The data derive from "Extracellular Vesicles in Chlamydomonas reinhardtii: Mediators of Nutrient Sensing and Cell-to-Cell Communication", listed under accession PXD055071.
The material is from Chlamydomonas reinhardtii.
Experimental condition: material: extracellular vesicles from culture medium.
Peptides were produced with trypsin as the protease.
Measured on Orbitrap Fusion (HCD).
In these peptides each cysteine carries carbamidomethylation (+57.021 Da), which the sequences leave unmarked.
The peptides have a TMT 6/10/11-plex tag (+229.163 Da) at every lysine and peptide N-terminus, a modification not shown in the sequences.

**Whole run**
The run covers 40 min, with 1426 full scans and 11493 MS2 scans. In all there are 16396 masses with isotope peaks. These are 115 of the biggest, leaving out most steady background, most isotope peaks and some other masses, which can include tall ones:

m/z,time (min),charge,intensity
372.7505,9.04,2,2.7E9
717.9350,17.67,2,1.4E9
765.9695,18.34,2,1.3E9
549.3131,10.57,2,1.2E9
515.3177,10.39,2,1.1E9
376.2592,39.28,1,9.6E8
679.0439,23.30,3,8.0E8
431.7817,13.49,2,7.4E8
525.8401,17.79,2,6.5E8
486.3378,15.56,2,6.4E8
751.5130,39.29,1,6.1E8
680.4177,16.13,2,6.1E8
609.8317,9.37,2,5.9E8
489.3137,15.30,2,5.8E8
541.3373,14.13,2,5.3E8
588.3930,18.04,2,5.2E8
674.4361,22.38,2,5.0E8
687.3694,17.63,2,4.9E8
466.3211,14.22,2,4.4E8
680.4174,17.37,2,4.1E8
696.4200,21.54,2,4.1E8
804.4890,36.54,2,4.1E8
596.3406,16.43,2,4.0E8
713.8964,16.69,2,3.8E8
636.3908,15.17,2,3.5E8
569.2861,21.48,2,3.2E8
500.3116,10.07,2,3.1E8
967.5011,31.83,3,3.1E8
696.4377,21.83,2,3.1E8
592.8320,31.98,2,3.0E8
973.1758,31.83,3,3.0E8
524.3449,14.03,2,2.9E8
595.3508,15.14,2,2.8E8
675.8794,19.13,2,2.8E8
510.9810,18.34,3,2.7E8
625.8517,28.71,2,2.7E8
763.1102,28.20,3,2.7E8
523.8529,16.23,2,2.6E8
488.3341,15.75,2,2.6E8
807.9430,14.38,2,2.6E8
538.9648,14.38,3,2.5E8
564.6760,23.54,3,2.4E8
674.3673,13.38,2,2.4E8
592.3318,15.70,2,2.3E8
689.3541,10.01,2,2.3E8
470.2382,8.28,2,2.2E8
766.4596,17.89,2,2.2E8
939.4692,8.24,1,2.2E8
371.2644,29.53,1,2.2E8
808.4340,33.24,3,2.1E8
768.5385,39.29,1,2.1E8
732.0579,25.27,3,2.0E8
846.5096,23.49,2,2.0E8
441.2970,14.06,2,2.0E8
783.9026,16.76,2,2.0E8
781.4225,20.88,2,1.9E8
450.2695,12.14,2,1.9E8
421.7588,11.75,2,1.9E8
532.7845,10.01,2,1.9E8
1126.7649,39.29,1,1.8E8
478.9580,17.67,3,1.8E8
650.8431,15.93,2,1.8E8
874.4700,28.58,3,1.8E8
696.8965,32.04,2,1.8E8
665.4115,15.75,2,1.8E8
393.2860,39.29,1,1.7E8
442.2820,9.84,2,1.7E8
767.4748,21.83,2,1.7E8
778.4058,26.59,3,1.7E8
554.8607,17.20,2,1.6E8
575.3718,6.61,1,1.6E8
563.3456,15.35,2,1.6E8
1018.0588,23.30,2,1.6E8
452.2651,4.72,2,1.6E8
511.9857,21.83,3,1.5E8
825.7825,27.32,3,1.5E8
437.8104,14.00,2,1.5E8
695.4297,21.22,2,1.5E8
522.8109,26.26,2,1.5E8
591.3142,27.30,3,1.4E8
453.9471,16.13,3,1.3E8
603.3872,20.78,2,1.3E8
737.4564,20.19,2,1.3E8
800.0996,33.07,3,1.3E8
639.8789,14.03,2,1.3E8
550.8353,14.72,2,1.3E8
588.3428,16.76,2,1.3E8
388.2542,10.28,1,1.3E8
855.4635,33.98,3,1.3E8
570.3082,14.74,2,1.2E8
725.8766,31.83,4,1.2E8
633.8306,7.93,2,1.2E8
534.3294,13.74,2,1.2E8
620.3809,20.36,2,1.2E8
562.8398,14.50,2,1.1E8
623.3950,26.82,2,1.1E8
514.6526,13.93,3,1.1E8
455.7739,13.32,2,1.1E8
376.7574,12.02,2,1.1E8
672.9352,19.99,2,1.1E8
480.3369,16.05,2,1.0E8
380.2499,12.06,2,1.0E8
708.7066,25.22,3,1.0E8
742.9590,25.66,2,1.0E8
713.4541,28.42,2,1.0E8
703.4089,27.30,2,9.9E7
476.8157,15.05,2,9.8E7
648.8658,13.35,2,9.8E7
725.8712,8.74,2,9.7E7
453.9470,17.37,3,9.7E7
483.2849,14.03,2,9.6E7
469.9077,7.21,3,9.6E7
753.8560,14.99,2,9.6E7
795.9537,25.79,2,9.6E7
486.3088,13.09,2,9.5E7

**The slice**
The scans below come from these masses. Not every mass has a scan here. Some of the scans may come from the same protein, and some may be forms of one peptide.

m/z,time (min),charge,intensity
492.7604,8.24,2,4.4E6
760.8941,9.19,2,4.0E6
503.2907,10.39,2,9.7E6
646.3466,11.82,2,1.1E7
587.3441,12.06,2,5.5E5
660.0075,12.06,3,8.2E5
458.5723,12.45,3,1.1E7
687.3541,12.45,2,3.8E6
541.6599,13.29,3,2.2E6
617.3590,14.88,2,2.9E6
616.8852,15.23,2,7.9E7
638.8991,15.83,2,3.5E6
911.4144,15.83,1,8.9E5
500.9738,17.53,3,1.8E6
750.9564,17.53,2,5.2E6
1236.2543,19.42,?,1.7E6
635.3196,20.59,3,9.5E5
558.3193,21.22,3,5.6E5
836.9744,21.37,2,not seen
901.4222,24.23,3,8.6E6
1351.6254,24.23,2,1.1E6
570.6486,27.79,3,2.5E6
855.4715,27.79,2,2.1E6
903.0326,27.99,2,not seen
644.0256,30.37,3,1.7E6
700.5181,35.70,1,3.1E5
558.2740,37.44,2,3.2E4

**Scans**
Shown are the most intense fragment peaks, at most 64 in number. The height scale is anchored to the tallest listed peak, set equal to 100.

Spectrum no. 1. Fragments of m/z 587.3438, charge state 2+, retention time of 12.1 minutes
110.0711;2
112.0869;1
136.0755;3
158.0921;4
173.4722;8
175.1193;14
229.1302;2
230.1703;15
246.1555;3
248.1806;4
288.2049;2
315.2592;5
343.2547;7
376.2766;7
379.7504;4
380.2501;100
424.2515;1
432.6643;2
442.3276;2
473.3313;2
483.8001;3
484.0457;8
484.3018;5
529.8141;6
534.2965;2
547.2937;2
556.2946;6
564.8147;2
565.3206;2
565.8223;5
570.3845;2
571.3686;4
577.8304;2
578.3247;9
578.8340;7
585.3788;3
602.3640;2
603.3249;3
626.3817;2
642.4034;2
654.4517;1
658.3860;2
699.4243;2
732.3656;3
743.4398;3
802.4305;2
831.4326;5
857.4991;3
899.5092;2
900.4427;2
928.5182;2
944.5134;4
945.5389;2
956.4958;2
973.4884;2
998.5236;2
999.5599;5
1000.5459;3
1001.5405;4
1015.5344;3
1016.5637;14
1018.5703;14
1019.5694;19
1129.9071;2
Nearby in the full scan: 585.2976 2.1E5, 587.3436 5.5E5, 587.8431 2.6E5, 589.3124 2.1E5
Labelled peaks: 175.1193 = y1, 246.1555 = y2, 603.3249 = y6, 732.3656 = y7, 831.4326 = y8, 343.2547 = b1, 442.3276 = b2, 571.3686 = b3, 642.4034 = b4, 743.4398 = b5, 857.4991 = b6, 928.5182 = b7, 999.5599 = b8, 158.0921 = y1-NH3, 229.1302 = y2-NH3, 315.2592 = a1, 578.8340 = precursor-NH3^2, 112.0869 = imm(R-NH3), 230.1703 = cleaved tag
Candidates: {"LVEATNAAR": "99%"}
Protein: Ubiquitin thioesterase OTU (CHLRE_09g409050v5, A0A2K3DFG9)

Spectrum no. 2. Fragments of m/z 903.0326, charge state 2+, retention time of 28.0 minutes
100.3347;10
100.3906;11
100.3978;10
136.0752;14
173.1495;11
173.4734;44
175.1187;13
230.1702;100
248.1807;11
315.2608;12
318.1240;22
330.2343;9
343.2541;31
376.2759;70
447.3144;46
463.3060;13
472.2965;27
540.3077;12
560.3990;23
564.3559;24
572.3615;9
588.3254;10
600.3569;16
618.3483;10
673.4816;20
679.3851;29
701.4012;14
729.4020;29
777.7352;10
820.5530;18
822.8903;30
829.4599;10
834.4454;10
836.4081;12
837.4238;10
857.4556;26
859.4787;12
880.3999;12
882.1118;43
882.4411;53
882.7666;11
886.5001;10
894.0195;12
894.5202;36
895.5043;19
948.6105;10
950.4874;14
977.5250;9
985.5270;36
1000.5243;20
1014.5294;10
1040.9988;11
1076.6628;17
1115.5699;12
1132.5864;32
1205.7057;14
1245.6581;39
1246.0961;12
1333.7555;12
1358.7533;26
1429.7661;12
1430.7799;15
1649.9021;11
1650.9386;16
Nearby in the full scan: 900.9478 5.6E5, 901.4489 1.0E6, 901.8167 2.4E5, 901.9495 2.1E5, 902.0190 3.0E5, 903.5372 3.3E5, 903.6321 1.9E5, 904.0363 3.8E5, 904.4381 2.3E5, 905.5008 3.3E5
Labelled peaks: 376.2759 = y1, 447.3144 = y2, 560.3990 = y3, 673.4816 = y4, 820.5530 = y5, 948.6105 = y6, 1076.6628 = y7, 1205.7057 = y8, 1333.7555 = y9, 343.2541 = b1, 472.2965 = b2, 600.3569 = b3, 729.4020 = b4, 857.4556 = b5, 985.5270 = b6, 1132.5864 = b7, 1245.6581 = b8, 1358.7533 = b9, 1115.5699 = b7-NH3, 315.2608 = a1, 572.3615 = a3, 701.4012 = a4, 829.4599 = a5, 894.0195 = precursor-H2O^2, 894.5202 = precursor-NH3^2, 230.1702 = cleaved tag
Candidates: {"LEQEQQFLIAK": "99%"}
Protein: ATP synthase delta chain, chloroplastic (ATPD, Q42687)

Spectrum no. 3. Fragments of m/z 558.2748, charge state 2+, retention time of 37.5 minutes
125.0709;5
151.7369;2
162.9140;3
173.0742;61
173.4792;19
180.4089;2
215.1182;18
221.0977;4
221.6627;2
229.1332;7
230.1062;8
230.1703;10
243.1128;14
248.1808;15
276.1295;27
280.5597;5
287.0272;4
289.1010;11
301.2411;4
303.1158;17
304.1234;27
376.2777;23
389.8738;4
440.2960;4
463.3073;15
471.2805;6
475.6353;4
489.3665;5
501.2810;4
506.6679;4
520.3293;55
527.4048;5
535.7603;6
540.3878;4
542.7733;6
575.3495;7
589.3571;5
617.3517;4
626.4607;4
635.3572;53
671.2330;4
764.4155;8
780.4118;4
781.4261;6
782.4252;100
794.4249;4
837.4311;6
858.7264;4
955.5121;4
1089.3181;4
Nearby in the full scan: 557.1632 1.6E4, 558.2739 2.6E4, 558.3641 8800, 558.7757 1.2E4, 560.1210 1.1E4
Labelled peaks: -
Candidates: no reliable match

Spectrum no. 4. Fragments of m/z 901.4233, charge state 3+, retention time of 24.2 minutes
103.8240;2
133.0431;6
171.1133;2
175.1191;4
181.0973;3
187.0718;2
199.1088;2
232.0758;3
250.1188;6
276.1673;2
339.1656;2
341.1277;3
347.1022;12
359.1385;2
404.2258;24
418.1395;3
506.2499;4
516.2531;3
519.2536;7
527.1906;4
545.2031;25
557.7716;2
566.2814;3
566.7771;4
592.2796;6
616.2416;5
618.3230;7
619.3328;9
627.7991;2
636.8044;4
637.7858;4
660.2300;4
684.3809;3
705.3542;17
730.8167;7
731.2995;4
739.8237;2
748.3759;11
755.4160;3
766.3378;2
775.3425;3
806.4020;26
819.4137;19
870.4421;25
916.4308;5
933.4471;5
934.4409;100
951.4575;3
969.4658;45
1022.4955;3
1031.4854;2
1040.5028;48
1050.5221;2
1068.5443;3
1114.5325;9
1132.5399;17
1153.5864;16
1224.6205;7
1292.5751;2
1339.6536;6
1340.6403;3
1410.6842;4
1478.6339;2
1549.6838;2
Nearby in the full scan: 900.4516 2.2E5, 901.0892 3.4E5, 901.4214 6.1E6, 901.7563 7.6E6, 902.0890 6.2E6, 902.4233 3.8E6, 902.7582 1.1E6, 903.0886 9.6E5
Labelled peaks: 175.1191 = y1, 276.1673 = y2, 404.2258 = y4, 519.2536 = y5, 618.3230 = y6, 705.3542 = y7, 806.4020 = y8, 969.4658 = y9, 1040.5028 = y10, 1153.5864 = y11, 1224.6205 = y12, 1339.6536 = y13, 1410.6842 = y14, 506.2499 = b2, 619.3328 = b3, 748.3759 = b4, 819.4137 = b5, 934.4409 = b6, 1031.4854 = b7, 1132.5399 = b8, 1292.5751 = b9, 1478.6339 = b11, 1549.6838 = b12, 951.4575 = y9-H2O, 1022.4955 = y10-H2O, 684.3809 = b4-CH4SO, 755.4160 = b5-CH4SO, 870.4421 = b6-CH4SO, 916.4308 = b6-H2O, 1068.5443 = b8-CH4SO, 1114.5325 = b8-H2O, 171.1133 = internal PT-CO, 181.0973 = internal PT-H2O, 187.0718 = internal AD, 199.1088 = internal PT, 232.0758 = internal CA, 341.1277 = internal PTC-H2O, 347.1022 = internal CAD, 359.1385 = internal PTC, 418.1395 = internal CADA, 545.2031 = internal PTCAD, 616.2416 = internal PTCADA, 133.0431 = imm(C(cam))
Candidates: {"M[+15.9949]EIEADPTCADALAYTSVDGATR": "99%"}
Protein: Pherophorin domain-containing protein (CHLRE_11g481600v5, A8J788)

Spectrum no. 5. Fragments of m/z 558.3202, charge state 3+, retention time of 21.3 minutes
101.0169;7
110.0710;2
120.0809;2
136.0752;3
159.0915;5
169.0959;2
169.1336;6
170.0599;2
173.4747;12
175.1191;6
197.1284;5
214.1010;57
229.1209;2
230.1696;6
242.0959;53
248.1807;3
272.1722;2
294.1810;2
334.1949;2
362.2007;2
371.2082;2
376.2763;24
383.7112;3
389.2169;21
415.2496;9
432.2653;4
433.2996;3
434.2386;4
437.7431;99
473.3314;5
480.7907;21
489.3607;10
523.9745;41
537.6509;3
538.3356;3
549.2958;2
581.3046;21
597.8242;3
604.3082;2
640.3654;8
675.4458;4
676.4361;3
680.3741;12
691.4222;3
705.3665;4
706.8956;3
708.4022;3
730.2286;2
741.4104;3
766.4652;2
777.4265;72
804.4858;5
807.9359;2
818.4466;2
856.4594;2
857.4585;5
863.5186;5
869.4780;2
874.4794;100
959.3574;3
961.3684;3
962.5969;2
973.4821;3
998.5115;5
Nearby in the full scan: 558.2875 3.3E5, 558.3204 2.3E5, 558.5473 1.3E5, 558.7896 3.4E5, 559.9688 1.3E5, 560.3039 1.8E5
Labelled peaks: 376.2763 = y1, 489.3607 = y2, 675.4458 = y3, 804.4858 = y4, 415.2496 = b2, 640.3654 = b4, 741.4104 = b5, 869.4780 = b6, 998.5115 = b7, 159.0915 = imm(W), 230.1696 = cleaved tag
Candidates: {"NAPQTQEWLK": "90%"}
Protein: SAM domain-containing protein (CHLRE_16g687966v5, A0A2K3CW66)

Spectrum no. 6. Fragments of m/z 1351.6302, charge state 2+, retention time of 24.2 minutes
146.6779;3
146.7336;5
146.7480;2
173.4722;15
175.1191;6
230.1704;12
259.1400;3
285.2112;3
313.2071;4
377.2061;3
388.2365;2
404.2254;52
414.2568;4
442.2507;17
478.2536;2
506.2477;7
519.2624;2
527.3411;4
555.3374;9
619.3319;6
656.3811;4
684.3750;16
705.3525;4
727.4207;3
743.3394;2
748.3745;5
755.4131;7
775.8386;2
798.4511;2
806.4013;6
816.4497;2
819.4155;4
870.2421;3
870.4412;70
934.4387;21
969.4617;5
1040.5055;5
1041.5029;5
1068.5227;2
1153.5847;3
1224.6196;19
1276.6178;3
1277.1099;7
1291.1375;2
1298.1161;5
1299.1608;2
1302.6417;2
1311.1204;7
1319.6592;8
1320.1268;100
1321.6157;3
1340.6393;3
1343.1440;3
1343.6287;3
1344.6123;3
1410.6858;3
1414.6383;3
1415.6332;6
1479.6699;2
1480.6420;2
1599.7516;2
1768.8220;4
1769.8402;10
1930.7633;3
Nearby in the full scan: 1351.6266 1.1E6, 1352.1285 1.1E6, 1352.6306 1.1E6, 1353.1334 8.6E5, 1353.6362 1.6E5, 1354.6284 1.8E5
The same neutral mass as scan 4, at another charge and at about the same time. The peaks in common include scan 4's y4, y7, y8, y9, y10, y11, y12 and y14.
Labelled peaks: 175.1191 = y1, 404.2254 = y4, 705.3525 = y7, 806.4013 = y8, 969.4617 = y9, 1040.5055 = y10, 1153.5847 = y11, 1224.6196 = y12, 1410.6858 = y14, 1768.8220 = y17, 377.2061 = b1, 506.2477 = b2, 619.3319 = b3, 748.3745 = b4, 819.4155 = b5, 934.4387 = b6, 259.1400 = y2-NH3, 442.2507 = b2-CH4SO, 555.3374 = b3-CH4SO, 684.3750 = b4-CH4SO, 755.4131 = b5-CH4SO, 870.4412 = b6-CH4SO, 1414.6383 = b11-CH4SO, 478.2536 = a2, 230.1704 = cleaved tag, 1041.5029 = y10 M+1
Candidates: {"M[+15.9949]EIEADPTCADALAYTSVDGATR": "99%"}
Protein: Pherophorin domain-containing protein (CHLRE_11g481600v5, A8J788)

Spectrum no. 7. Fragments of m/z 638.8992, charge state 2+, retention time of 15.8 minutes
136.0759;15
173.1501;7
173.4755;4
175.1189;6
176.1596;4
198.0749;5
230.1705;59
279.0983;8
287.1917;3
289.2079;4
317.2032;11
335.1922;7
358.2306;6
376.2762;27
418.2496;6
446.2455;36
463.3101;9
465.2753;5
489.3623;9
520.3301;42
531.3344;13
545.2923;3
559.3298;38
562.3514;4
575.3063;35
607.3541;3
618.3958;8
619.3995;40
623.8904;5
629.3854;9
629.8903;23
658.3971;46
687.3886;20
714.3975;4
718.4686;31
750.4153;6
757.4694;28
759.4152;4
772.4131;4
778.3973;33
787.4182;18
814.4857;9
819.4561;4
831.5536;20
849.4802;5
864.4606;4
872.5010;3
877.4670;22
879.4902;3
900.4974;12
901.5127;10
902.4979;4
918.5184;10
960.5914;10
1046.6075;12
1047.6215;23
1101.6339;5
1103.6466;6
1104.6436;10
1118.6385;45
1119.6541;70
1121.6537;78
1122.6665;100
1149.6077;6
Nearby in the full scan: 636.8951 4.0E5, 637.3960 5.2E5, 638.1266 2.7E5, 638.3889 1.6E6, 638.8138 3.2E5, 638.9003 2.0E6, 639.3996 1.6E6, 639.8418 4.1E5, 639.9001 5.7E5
Labelled peaks: 376.2762 = y1, 463.3101 = y2, 520.3301 = y3, 619.3995 = y4, 718.4686 = y5, 831.5536 = y6, 960.5914 = y7, 317.2032 = b1, 446.2455 = b2, 559.3298 = b3, 658.3971 = b4, 757.4694 = b5, 814.4857 = b6, 901.5127 = b7, 289.2079 = a1, 418.2496 = a2, 531.3344 = a3, 629.8903 = precursor-H2O^2, 230.1705 = cleaved tag
Candidates: {"SEIVVGSK": "99%"}
Protein: Uncharacterized protein (CHLRE_09g416350v5, A8J513)

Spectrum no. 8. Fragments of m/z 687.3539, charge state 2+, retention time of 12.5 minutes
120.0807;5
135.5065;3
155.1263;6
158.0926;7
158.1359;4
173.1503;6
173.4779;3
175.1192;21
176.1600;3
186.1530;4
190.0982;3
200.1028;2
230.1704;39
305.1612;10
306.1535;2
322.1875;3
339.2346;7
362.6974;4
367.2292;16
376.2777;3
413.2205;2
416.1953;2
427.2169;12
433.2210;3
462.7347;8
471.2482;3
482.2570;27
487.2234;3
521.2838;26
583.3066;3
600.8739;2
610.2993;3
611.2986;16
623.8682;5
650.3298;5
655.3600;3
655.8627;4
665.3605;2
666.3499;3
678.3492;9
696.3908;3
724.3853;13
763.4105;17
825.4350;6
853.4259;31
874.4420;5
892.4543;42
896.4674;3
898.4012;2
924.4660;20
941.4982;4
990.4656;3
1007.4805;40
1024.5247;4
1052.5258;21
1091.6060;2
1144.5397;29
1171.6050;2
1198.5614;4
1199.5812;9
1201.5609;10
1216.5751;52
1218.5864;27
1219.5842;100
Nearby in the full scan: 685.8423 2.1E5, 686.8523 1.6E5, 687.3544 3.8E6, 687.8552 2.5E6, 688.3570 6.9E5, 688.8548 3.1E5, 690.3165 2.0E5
Labelled peaks: 175.1192 = y1, 322.1875 = y2, 521.2838 = y4, 650.3298 = y5, 763.4105 = y6, 892.4543 = y7, 1007.4805 = y8, 367.2292 = b1, 482.2570 = b2, 611.2986 = b3, 724.3853 = b4, 362.6974 = b4^2, 853.4259 = b5, 427.2169 = b5^2, 924.4660 = b6, 462.7347 = b6^2, 1052.5258 = b7, 1199.5812 = b8, 158.0926 = y1-NH3, 305.1612 = y2-NH3, 433.2210 = y3-NH3, 874.4420 = y7-H2O, 339.2346 = a1, 583.3066 = a3, 696.3908 = a4, 825.4350 = a5, 896.4674 = a6, 1024.5247 = a7, 678.3492 = precursor-H2O^2, 200.1028 = internal AQ, 120.0807 = imm(F), 230.1704 = cleaved tag
Candidates: {"HDELEAQFR": "99%"}
Protein: Uncharacterized protein (CHLRE_09g416350v5, A8J513)

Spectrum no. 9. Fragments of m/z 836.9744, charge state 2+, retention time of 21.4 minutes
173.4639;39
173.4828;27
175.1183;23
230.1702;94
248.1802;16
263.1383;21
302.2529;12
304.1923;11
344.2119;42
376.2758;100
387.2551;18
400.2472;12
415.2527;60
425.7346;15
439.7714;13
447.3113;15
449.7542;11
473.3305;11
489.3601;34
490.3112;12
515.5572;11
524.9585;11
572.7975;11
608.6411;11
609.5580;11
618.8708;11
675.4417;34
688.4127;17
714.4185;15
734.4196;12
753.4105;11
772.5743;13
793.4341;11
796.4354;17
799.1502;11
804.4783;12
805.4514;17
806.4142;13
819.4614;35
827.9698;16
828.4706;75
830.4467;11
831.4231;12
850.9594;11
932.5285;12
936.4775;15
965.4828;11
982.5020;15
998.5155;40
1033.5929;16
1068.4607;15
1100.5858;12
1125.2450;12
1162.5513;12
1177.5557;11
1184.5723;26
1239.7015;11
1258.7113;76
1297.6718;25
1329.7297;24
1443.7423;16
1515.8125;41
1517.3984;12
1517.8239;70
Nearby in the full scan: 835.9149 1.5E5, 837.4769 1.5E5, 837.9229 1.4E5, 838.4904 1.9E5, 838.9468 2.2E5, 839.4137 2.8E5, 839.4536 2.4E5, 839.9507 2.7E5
Same neutral mass as scan 5, at another charge and at about the same time. Shared peaks include that scan's b2, b7, y1, y2, y3 and y4.
Labelled peaks: 376.2758 = y1, 489.3601 = y2, 675.4417 = y3, 804.4783 = y4, 932.5285 = y5, 1033.5929 = y6, 1258.7113 = y8, 1329.7297 = y9, 344.2119 = b1, 415.2527 = b2, 998.5155 = b7, 1184.5723 = b8, 1297.6718 = b9, 387.2551 = a2, 827.9698 = precursor-H2O^2, 828.4706 = precursor-NH3^2, 230.1702 = cleaved tag
Candidates: {"NAPQTQEWLK": "99%"}
Protein: SAM domain-containing protein (CHLRE_16g687966v5, A0A2K3CW66)

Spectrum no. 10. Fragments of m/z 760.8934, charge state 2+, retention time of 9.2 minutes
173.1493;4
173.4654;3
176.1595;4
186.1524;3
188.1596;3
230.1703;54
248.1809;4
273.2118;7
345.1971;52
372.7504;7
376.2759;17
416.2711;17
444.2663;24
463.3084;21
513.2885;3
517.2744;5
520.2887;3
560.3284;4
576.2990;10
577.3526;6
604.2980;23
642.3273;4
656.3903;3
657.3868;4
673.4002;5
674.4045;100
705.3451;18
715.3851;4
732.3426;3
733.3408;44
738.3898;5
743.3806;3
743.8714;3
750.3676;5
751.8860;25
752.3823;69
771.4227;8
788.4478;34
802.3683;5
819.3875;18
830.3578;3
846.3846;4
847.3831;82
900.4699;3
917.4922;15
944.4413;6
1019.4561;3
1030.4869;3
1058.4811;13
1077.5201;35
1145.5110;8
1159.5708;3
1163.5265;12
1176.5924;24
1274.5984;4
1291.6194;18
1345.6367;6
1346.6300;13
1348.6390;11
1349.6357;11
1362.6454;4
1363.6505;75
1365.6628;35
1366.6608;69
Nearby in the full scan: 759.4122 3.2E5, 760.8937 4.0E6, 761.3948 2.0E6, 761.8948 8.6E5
Labelled peaks: 376.2759 = y1, 463.3084 = y2, 577.3526 = y3, 674.4045 = y4, 788.4478 = y5, 917.4922 = y6, 1077.5201 = y7, 1176.5924 = y8, 345.1971 = b1, 444.2663 = b2, 604.2980 = b3, 733.3408 = b4, 847.3831 = b5, 944.4413 = b6, 1058.4811 = b7, 1145.5110 = b8, 560.3284 = y3-NH3, 656.3903 = y4-H2O, 771.4227 = y5-NH3, 900.4699 = y6-NH3, 1159.5708 = y8-NH3, 830.3578 = b5-NH3, 416.2711 = a2, 576.2990 = a3, 705.3451 = a4, 819.3875 = a5, 1030.4869 = a7, 751.8860 = precursor-H2O^2, 752.3823 = precursor-NH3^2, 230.1703 = cleaved tag
Candidates: {"DVCENPNSK": "99%"}
Protein: Pherophorin domain-containing protein (CHLRE_11g481600v5, A8J788)

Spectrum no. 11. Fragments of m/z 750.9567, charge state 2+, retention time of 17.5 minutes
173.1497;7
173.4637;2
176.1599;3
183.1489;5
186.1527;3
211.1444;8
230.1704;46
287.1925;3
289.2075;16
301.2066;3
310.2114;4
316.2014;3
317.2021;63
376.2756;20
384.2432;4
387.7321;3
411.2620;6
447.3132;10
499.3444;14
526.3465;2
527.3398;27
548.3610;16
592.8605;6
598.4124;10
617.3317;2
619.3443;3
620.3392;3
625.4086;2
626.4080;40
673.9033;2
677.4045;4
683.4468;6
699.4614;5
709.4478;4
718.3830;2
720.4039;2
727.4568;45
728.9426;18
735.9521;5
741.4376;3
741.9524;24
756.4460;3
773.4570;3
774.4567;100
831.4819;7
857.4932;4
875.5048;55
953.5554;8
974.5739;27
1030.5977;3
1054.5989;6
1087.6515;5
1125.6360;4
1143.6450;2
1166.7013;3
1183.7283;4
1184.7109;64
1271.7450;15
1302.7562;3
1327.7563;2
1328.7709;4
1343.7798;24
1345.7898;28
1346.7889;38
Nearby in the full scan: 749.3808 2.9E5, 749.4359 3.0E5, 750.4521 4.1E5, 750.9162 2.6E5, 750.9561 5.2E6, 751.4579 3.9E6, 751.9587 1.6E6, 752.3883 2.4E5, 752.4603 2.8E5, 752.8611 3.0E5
Labelled peaks: 376.2756 = y1, 447.3132 = y2, 548.3610 = y3, 677.4045 = y4, 774.4567 = y5, 387.7321 = y5^2, 875.5048 = y6, 974.5739 = y7, 1087.6515 = y8, 1184.7109 = y9, 592.8605 = y9^2, 317.2021 = b1, 527.3398 = b3, 626.4080 = b4, 727.4568 = b5, 953.5554 = b7, 1054.5989 = b8, 1125.6360 = b9, 756.4460 = y5-H2O, 857.4932 = y6-H2O, 1166.7013 = y9-H2O, 709.4478 = b5-H2O, 289.2075 = a1, 499.3444 = a3, 598.4124 = a4, 699.4614 = a5, 741.9524 = precursor-H2O^2, 183.1489 = internal PI-CO, 211.1444 = internal PI, 310.2114 = internal PIV, 411.2620 = internal PIVT, 230.1704 = cleaved tag
Candidates: {"SPIVTPETAK": "99%"}
Protein: Pyruvate dehydrogenase E1 component subunit alpha (CHLRE_02g099850v5, A0A2K3E272)

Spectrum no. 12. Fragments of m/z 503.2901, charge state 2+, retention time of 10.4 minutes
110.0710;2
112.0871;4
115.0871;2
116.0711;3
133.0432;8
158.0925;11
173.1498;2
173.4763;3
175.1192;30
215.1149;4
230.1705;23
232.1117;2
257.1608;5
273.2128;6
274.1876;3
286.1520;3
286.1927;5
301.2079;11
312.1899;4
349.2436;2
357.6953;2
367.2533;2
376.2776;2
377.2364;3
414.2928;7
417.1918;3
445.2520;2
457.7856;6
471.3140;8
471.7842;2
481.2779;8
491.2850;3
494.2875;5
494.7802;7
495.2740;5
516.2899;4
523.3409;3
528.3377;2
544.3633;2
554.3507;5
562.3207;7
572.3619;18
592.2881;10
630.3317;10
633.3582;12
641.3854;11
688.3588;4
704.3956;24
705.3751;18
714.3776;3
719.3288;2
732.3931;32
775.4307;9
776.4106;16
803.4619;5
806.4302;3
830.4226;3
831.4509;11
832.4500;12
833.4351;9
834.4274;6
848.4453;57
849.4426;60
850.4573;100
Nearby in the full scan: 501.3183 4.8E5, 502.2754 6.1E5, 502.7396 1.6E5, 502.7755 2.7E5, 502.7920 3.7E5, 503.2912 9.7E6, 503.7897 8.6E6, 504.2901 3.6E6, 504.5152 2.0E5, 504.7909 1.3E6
Labelled peaks: 175.1192 = y1, 274.1876 = y2, 592.2881 = y5, 705.3751 = y6, 301.2079 = b1, 414.2928 = b2, 471.3140 = b3, 572.3619 = b4, 732.3931 = b5, 158.0925 = y1-NH3, 257.1608 = y2-NH3, 417.1918 = y3-NH3, 554.3507 = b4-H2O, 714.3776 = b5-H2O, 273.2128 = a1, 544.3633 = a4, 704.3956 = a5, 494.2875 = precursor-H2O^2, 494.7802 = precursor-NH3^2, 112.0871 = imm(R-NH3), 133.0432 = imm(C(cam)), 230.1705 = cleaved tag
Candidates: {"ALGTCVR": "99%"}
Protein: SAM domain-containing protein (CHLRE_16g687966v5, A0A2K3CW66)

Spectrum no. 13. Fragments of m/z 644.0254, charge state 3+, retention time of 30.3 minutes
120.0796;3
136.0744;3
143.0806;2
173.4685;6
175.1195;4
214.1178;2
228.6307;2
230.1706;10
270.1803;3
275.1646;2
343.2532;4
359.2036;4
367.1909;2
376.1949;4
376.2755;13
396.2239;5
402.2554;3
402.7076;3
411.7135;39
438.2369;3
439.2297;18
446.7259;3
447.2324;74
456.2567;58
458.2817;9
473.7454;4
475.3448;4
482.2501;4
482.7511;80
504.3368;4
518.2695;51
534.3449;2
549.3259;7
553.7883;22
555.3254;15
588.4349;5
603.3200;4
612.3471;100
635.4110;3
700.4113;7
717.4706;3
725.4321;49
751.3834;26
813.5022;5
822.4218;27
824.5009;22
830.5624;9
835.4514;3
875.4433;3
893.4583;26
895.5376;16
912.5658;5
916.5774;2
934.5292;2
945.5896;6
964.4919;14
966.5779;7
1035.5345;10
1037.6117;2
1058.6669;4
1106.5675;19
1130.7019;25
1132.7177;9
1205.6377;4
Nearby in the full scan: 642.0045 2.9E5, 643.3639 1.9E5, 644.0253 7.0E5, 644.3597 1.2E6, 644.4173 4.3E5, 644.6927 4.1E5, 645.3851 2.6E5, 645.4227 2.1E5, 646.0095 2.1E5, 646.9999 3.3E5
Labelled peaks: 175.1195 = y1, 359.2036 = y3, 456.2567 = y4, 228.6307 = y4^2, 555.3254 = y5, 612.3471 = y6, 725.4321 = y7, 824.5009 = y8, 895.5376 = y9, 966.5779 = y10, 1037.6117 = y11, 402.2554 = b2, 549.3259 = b3, 751.3834 = b5, 822.4218 = b6, 893.4583 = b7, 964.4919 = b8, 1035.5345 = b9, 1106.5675 = b10, 1205.6377 = b11, 439.2297 = y4-NH3, 875.4433 = b7-H2O, 143.0806 = internal AA, 214.1178 = internal AAA, 270.1803 = internal VLG, 120.0796 = imm(F), 230.1706 = cleaved tag
Candidates: {"TAFSDAAAAAVLGVPPSR": "99%"}
Protein: SAM domain-containing protein (CHLRE_16g687966v5, A0A2K3CW66)

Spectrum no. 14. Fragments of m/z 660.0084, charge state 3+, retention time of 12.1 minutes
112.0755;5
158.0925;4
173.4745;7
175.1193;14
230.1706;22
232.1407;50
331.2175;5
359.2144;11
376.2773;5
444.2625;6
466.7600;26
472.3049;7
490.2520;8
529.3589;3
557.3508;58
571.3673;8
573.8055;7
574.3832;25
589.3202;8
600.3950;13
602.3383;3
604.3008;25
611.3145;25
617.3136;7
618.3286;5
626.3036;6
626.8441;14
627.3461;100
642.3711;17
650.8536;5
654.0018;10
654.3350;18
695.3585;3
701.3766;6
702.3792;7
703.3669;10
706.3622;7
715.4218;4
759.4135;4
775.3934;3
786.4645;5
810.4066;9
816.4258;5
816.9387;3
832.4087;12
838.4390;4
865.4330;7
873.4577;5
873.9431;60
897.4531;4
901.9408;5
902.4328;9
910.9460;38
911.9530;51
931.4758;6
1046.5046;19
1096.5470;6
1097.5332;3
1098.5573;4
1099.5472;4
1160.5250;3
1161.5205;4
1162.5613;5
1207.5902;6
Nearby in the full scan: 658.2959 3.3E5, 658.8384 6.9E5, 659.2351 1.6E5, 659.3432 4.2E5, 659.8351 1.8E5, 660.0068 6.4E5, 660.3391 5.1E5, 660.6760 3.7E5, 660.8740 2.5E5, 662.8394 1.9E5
Labelled peaks: 175.1193 = y1, 232.1407 = y2, 466.7600 = y6^2, 573.8055 = y8^2, 695.3585 = y10^2, 810.4066 = y12^2, 359.2144 = b1, 490.2520 = b2, 589.3202 = b3, 703.3669 = b4, 832.4087 = b5, 931.4758 = b6, 1046.5046 = b7, 702.3792 = b8^2, 759.4135 = b9^2, 816.4258 = b10^2, 873.9431 = b11^2, 158.0925 = y1-NH3, 865.4330 = b11-NH3^2, 331.2175 = a1, 654.0018 = precursor-H2O^3, 654.3350 = precursor-NH3^3, 701.3766 = internal DKNN, 230.1706 = cleaved tag
Candidates: {"EMVNEVDKNNDGR": "99%"}
Protein: Calcium-dependent protein kinase (CHLRE_13g571700v5, A8HSJ3)

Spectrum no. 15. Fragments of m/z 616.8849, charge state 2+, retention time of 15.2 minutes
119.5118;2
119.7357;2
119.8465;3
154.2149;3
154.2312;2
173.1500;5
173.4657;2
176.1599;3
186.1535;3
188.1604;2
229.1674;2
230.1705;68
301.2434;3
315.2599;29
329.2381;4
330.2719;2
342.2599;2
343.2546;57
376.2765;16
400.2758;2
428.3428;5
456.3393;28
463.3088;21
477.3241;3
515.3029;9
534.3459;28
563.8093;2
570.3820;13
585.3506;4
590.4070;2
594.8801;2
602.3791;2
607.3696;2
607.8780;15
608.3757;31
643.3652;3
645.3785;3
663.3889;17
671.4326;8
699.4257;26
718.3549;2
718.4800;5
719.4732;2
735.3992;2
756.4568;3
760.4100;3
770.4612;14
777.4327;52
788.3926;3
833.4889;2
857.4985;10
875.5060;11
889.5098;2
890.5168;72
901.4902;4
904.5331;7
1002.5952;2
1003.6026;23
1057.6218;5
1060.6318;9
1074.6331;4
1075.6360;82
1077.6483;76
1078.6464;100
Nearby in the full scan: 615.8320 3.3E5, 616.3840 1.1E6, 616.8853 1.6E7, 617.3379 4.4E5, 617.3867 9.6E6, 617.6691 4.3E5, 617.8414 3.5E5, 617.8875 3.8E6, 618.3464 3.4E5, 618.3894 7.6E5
Labelled peaks: 376.2765 = y1, 477.3241 = y2, 590.4070 = y3, 718.4800 = y4, 833.4889 = y5, 904.5331 = y6, 329.2381 = b1, 400.2758 = b2, 515.3029 = b3, 643.3652 = b4, 756.4568 = b5, 857.4985 = b6, 301.2434 = a1, 607.8780 = precursor-H2O^2, 608.3757 = precursor-NH3^2, 230.1705 = cleaved tag
Candidates: {"VADQLTK": "90%"}
Protein: ATP synthase delta chain, chloroplastic (ATPD, Q42687)

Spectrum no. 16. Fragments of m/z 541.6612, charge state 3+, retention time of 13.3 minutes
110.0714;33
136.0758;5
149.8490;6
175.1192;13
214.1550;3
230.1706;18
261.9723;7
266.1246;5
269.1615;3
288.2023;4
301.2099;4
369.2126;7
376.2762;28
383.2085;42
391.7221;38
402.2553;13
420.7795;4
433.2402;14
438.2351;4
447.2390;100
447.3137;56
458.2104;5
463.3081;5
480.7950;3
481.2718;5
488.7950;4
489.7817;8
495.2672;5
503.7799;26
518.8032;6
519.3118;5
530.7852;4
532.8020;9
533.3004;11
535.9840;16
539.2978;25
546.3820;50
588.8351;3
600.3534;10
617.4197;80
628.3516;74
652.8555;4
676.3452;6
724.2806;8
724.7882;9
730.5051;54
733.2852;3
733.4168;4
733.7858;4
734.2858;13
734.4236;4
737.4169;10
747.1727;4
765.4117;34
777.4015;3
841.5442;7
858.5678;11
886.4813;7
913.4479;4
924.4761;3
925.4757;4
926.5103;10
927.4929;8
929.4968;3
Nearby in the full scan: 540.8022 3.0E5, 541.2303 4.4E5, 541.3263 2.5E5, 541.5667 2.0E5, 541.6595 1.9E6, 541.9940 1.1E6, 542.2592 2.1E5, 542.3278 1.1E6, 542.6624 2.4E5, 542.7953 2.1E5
Labelled peaks: 376.2762 = y1, 447.3137 = y2, 546.3820 = y3, 617.4197 = y4, 730.5051 = y5, 858.5678 = y6, 301.2099 = b1, 402.2553 = b2, 628.3516 = b4, 765.4117 = b5, 383.2085 = b5^2, 447.2390 = b6^2, 503.7799 = b7^2, 539.2978 = b8^2, 588.8351 = b9^2, 841.5442 = y6-NH3, 438.2351 = b6-H2O^2, 495.2672 = b7-NH3^2, 530.7852 = b8-NH3^2, 600.3534 = a4, 737.4169 = a5, 535.9840 = precursor-NH3^3, 266.1246 = internal HQ, 676.3452 = internal PEHQLA, 110.0714 = imm(H), 230.1706 = cleaved tag
Candidates: {"ATPEHQLAVAK": "99%"}
Protein: SAM domain-containing protein (CHLRE_16g687966v5, A0A2K3CW66)

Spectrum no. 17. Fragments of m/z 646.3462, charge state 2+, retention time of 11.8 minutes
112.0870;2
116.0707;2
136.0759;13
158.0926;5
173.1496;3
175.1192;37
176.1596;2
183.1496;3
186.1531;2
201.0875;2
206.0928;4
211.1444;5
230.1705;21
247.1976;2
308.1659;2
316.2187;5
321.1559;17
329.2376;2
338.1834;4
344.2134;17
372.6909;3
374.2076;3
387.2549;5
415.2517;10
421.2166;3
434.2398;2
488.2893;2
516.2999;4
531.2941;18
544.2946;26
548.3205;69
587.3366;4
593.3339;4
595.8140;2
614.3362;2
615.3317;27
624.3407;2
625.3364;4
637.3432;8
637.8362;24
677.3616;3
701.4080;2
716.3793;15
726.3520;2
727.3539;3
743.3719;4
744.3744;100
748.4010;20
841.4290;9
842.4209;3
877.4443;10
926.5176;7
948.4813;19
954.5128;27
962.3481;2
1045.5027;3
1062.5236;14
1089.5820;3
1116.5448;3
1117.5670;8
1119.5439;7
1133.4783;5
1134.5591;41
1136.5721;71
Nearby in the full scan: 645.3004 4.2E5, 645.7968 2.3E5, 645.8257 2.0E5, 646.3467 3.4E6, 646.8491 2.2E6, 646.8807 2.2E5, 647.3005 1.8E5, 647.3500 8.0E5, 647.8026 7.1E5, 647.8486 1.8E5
Labelled peaks: 175.1192 = y1, 338.1834 = y2, 548.3205 = y4, 677.3616 = y5, 748.4010 = y6, 877.4443 = y7, 948.4813 = y8, 344.2134 = b1, 415.2517 = b2, 544.2946 = b3, 615.3317 = b4, 744.3744 = b5, 841.4290 = b6, 954.5128 = b7, 1117.5670 = b8, 158.0926 = y1-NH3, 321.1559 = y2-NH3, 434.2398 = y3-NH3, 531.2941 = y4-NH3, 727.3539 = b5-NH3, 316.2187 = a1, 387.2549 = a2, 516.2999 = a3, 587.3366 = a4, 716.3793 = a5, 926.5176 = a7, 1089.5820 = a8, 637.3432 = precursor-H2O^2, 637.8362 = precursor-NH3^2, 183.1496 = internal PL-CO, 201.0875 = internal AE, 211.1444 = internal PL, 374.2076 = internal PLY, 112.0870 = imm(R-NH3), 136.0759 = imm(Y), 230.1705 = cleaved tag
Candidates: {"NAEAEPLYR": "99%"}
Protein: SAM domain-containing protein (CHLRE_16g687966v5, A0A2K3CW66)

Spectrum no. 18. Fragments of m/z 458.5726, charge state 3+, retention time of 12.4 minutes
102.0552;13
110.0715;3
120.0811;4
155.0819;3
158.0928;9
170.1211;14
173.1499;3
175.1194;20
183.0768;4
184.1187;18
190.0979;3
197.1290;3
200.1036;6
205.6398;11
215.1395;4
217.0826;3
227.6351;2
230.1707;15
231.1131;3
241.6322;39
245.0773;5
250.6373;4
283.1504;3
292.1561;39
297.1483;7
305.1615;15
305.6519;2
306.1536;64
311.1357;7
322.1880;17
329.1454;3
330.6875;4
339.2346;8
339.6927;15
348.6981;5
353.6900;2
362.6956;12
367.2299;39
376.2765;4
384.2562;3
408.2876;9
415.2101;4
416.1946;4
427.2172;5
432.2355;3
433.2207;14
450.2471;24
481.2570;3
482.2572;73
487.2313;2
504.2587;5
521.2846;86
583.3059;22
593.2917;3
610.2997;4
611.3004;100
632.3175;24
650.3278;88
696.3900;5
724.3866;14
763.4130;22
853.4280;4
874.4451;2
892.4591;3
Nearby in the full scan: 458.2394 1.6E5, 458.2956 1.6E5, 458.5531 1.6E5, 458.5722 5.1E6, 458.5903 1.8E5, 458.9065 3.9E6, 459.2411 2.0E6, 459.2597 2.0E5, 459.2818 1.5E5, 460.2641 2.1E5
Same neutral mass as scan 8, in a different charge state and at about the same time. Recurring here: scan 8's b5, b5^2, y1, y2, y4, y5, y6 and y7.
Labelled peaks: 175.1194 = y1, 322.1880 = y2, 450.2471 = y3, 521.2846 = y4, 650.3278 = y5, 763.4130 = y6, 892.4591 = y7, 367.2299 = b1, 184.1187 = b1^2, 482.2572 = b2, 241.6322 = b2^2, 611.3004 = b3, 306.1536 = b3^2, 724.3866 = b4, 362.6956 = b4^2, 853.4280 = b5, 427.2172 = b5^2, 158.0928 = y1-NH3, 305.1615 = y2-NH3, 432.2355 = y3-H2O, 433.2207 = y3-NH3, 504.2587 = y4-NH3, 632.3175 = y5-H2O, 874.4451 = y7-H2O, 593.2917 = b3-H2O, 297.1483 = b3-H2O^2, 353.6900 = b4-H2O^2, 339.2346 = a1, 583.3059 = a3, 696.3900 = a4, 200.1036 = internal AQ, 217.0826 = internal DE-CO, 245.0773 = internal DE, 311.1357 = internal EAQ-H2O, 329.1454 = internal EAQ, 102.0552 = imm(E), 110.0715 = imm(H), 120.0811 = imm(F), 230.1707 = cleaved tag
Candidates: {"HDELEAQFR": "99%"}
Protein: Uncharacterized protein (CHLRE_09g416350v5, A8J513)

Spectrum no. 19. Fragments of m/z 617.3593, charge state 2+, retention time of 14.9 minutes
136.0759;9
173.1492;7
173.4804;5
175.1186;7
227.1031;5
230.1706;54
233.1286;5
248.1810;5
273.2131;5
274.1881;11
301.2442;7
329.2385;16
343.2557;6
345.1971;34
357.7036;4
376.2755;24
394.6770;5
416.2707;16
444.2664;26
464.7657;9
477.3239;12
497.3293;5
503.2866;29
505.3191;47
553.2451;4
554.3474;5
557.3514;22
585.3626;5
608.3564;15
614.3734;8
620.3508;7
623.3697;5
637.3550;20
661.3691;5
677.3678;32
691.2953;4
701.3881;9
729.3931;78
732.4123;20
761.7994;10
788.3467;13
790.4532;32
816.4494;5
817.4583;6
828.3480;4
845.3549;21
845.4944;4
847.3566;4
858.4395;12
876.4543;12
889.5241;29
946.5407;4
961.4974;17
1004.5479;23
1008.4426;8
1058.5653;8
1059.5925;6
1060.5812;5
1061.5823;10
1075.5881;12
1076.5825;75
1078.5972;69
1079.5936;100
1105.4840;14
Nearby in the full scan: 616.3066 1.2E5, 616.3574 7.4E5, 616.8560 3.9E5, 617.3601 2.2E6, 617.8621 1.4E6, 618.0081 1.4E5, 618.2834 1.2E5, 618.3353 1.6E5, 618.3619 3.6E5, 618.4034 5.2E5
Labelled peaks: 376.2755 = y1, 505.3191 = y2, 620.3508 = y3, 677.3678 = y4, 790.4532 = y5, 889.5241 = y6, 345.1971 = b1, 444.2664 = b2, 557.3514 = b3, 614.3734 = b4, 729.3931 = b5, 858.4395 = b6, 416.2707 = a2, 608.3564 = precursor-H2O^2, 230.1706 = cleaved tag
Candidates: {"DVLGDEK": "90%"}
Protein: Pyruvate dehydrogenase E1 component subunit alpha (CHLRE_02g099850v5, A0A2K3E272)

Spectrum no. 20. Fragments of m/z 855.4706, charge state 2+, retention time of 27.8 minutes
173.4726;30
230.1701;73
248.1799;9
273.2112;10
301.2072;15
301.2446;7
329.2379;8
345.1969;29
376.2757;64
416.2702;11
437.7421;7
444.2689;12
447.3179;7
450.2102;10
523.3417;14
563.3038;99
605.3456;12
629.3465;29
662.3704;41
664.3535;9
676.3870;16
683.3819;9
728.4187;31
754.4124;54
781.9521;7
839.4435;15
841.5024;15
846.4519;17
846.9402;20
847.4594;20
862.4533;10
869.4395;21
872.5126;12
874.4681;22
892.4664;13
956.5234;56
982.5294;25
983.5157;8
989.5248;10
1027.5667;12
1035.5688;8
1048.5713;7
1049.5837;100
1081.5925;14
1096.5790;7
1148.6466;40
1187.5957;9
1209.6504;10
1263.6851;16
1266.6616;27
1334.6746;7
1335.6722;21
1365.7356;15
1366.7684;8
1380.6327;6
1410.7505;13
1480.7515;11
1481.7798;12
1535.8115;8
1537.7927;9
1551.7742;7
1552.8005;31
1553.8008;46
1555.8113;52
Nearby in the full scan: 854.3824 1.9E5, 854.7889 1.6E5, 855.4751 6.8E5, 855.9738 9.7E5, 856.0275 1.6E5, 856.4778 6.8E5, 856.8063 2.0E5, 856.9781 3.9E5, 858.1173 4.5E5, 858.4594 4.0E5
Labelled peaks: 376.2757 = y1, 523.3417 = y2, 683.3819 = y3, 754.4124 = y4, 869.4395 = y5, 982.5294 = y6, 1081.5925 = y7, 1209.6504 = y8, 1266.6616 = y9, 1365.7356 = y10, 345.1969 = b1, 444.2689 = b2, 629.3465 = b4, 728.4187 = b5, 841.5024 = b6, 956.5234 = b7, 1027.5667 = b8, 1187.5957 = b9, 1334.6746 = b10, 416.2702 = a2, 846.4519 = precursor-H2O^2, 846.9402 = precursor-NH3^2, 230.1701 = cleaved tag
Candidates: {"DVGQVLDACFK": "99%"}
Protein: Uncharacterized protein (CHLRE_09g393543v5, A8J091)

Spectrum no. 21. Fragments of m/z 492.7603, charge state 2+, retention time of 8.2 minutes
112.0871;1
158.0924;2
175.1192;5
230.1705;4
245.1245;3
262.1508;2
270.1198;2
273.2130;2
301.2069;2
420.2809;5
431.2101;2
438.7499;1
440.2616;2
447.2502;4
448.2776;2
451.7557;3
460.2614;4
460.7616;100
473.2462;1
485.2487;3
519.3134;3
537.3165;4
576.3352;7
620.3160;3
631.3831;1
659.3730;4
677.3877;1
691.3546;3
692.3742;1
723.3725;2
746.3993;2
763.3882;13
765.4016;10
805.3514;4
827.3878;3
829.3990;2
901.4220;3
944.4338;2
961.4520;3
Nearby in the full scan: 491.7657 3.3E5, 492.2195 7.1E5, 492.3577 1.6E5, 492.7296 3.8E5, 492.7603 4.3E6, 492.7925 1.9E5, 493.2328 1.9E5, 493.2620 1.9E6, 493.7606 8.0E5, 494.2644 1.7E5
Labelled peaks: 175.1192 = y1, 262.1508 = y2, 301.2069 = b1, 448.2776 = b2, 519.3134 = b3, 576.3352 = b4, 723.3725 = b5, 158.0924 = y1-NH3, 245.1245 = y2-NH3, 473.2462 = y5-CH4SO, 620.3160 = y6-CH4SO, 659.3730 = b5-CH4SO, 746.3993 = b6-CH4SO, 273.2130 = a1, 420.2809 = a2, 460.7616 = precursor-CH4SO^2, 112.0871 = imm(R-NH3), 230.1705 = cleaved tag
Candidates: {"AFAGM[+15.9949]SR": "99%"}
Protein: Calcium-dependent protein kinase (CHLRE_13g571700v5, A8HSJ3)

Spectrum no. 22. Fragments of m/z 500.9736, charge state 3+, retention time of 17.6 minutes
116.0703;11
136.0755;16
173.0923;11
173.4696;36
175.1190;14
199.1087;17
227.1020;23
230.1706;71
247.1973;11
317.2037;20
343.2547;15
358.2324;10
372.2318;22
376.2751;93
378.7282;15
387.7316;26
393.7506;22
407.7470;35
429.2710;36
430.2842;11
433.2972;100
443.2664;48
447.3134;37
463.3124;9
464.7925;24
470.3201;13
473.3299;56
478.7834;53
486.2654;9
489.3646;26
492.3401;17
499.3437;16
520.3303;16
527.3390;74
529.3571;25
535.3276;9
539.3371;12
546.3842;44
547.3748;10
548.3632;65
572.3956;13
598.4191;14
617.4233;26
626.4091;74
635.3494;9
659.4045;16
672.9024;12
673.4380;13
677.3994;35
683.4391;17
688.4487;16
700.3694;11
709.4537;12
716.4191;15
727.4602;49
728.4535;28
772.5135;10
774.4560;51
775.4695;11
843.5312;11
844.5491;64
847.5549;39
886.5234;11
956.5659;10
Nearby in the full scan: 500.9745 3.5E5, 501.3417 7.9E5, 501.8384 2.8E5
The same neutral mass as scan 11, at another charge and at about the same time. Shared peaks include scan 11's b4, b5, y1, y2, y3, y4, y5 and y5^2.
Labelled peaks: 376.2751 = y1, 447.3134 = y2, 548.3632 = y3, 677.3994 = y4, 774.4560 = y5, 387.7316 = y5^2, 317.2037 = b1, 527.3390 = b3, 626.4091 = b4, 727.4602 = b5, 430.2842 = y2-NH3, 378.7282 = y5-H2O^2, 956.5659 = y7-H2O, 478.7834 = y7-H2O^2, 535.3276 = y8-H2O^2, 709.4537 = b5-H2O, 499.3437 = a3, 230.1706 = cleaved tag
Candidates: {"SPIVTPETAK": "99%"}
Protein: Pyruvate dehydrogenase E1 component subunit alpha (CHLRE_02g099850v5, A0A2K3E272)

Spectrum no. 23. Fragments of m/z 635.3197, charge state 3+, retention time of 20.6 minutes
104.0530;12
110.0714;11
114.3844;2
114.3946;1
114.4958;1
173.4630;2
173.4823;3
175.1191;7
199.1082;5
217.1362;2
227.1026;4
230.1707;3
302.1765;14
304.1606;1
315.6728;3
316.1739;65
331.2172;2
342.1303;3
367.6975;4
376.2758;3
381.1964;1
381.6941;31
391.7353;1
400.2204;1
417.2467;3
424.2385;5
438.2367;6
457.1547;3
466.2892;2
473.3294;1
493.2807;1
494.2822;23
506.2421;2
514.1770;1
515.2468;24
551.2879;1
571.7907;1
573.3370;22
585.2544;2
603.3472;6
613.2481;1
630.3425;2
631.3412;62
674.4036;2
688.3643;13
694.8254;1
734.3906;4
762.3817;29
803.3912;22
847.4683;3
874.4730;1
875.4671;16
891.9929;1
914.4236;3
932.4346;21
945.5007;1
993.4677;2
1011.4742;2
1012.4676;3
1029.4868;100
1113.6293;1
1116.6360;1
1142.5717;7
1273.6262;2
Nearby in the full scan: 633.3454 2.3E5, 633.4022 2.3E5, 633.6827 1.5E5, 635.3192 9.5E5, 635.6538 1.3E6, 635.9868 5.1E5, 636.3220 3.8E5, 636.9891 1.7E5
Labelled peaks: 175.1191 = y1, 304.1606 = y2, 417.2467 = y3, 573.3370 = y5, 688.3643 = y6, 803.3912 = y7, 932.4346 = y8, 1029.4868 = y9, 515.2468 = y9^2, 1142.5717 = y10, 571.7907 = y10^2, 331.2172 = b1, 494.2822 = b2, 631.3412 = b3, 316.1739 = b3^2, 762.3817 = b4, 381.6941 = b4^2, 875.4671 = b5, 438.2367 = b5^2, 551.2879 = b7^2, 694.8254 = b10^2, 400.2204 = y3-NH3, 914.4236 = y8-H2O, 1011.4742 = y9-H2O, 1012.4676 = y9-NH3, 506.2421 = y9-H2O^2, 466.2892 = a2, 603.3472 = a3, 734.3906 = a4, 847.4683 = a5, 199.1082 = internal PE-CO, 227.1026 = internal PE, 342.1303 = internal PED, 457.1547 = internal PEDD, 514.1770 = internal PEDDG, 613.2481 = internal PEDDGV, 104.0530 = imm(M), 110.0714 = imm(H), 230.1707 = cleaved tag
Candidates: {"TYHMLPEDDGVLER": "99%"}
Protein: Uncharacterized protein (CHLRE_09g416350v5, A8J513)

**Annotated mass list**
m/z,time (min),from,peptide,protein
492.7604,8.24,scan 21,AFAGM[+15.9949]SR,Calcium-dependent protein kinase (A8HSJ3)
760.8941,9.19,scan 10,DVCENPNSK,Pherophorin domain-containing protein (A8J788)
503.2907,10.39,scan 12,ALGTCVR,SAM domain-containing protein (A0A2K3CW66)
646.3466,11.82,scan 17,NAEAEPLYR,SAM domain-containing protein (A0A2K3CW66)
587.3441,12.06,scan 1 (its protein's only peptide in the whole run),LVEATNAAR,Ubiquitin thioesterase OTU (A0A2K3DFG9) (rests on one peptide)
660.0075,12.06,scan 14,EMVNEVDKNNDGR,Calcium-dependent protein kinase (A8HSJ3)
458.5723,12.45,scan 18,HDELEAQFR,Uncharacterized protein (A8J513)
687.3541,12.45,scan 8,HDELEAQFR,Uncharacterized protein (A8J513)
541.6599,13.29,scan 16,ATPEHQLAVAK,SAM domain-containing protein (A0A2K3CW66)
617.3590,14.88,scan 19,DVLGDEK,Pyruvate dehydrogenase E1 component subunit alpha (A0A2K3E272)
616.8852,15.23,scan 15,VADQLTK,ATPD
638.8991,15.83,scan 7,SEIVVGSK,Uncharacterized protein (A8J513)
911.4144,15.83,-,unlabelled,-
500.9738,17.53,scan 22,SPIVTPETAK,Pyruvate dehydrogenase E1 component subunit alpha (A0A2K3E272)
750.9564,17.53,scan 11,SPIVTPETAK,Pyruvate dehydrogenase E1 component subunit alpha (A0A2K3E272)
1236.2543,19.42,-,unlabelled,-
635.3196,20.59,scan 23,TYHMLPEDDGVLER,Uncharacterized protein (A8J513)
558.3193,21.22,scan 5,NAPQTQEWLK,SAM domain-containing protein (A0A2K3CW66)
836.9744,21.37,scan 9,NAPQTQEWLK,SAM domain-containing protein (A0A2K3CW66)
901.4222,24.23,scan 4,M[+15.9949]EIEADPTCADALAYTSVDGATR,Pherophorin domain-containing protein (A8J788)
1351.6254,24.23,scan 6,M[+15.9949]EIEADPTCADALAYTSVDGATR,Pherophorin domain-containing protein (A8J788)
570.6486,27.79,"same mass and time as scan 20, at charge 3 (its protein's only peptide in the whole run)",DVGQVLDACFK,Uncharacterized protein (A8J091) (rests on one peptide)
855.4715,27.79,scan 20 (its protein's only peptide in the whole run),DVGQVLDACFK,Uncharacterized protein (A8J091) (rests on one peptide)
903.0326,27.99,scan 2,LEQEQQFLIAK,ATPD
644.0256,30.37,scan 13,TAFSDAAAAAVLGVPPSR,SAM domain-containing protein (A0A2K3CW66)
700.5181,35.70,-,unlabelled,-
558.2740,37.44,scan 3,unlabelled,-

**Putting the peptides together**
- Scans 2 and 15: 2 peptides of ATP synthase delta chain, chloroplastic (ATPD, Q42687). These scans cover residues 151-161 and 206-212 of its 219 residues.
- Scans 4, 6 and 10: 2 peptides of Pherophorin domain-containing protein (CHLRE_11g481600v5, A8J788). These scans cover residues 321-329 and 338-360 of its 433 residues.
- Scans 5, 9, 12, 13, 16 and 17: 5 peptides of SAM domain-containing protein (CHLRE_16g687966v5, A0A2K3CW66). These scans cover residues 845-862, 1004-1014, 1251-1259 and 1272-1288 of its 1307 residues.
- Scans 7, 8, 18 and 23: 3 peptides of Uncharacterized protein (CHLRE_09g416350v5, A8J513). These scans cover residues 48-56, 78-85 and 169-182 of its 334 residues.
- Scans 11, 19 and 22: 2 peptides of Pyruvate dehydrogenase E1 component subunit alpha (CHLRE_02g099850v5, A0A2K3E272). These scans cover residues 106-115 and 241-247 of its 466 residues.
- Scans 14 and 21: 2 peptides of Calcium-dependent protein kinase (CHLRE_13g571700v5, A8HSJ3). These scans cover residues 345-351 and 480-492 of its 504 residues.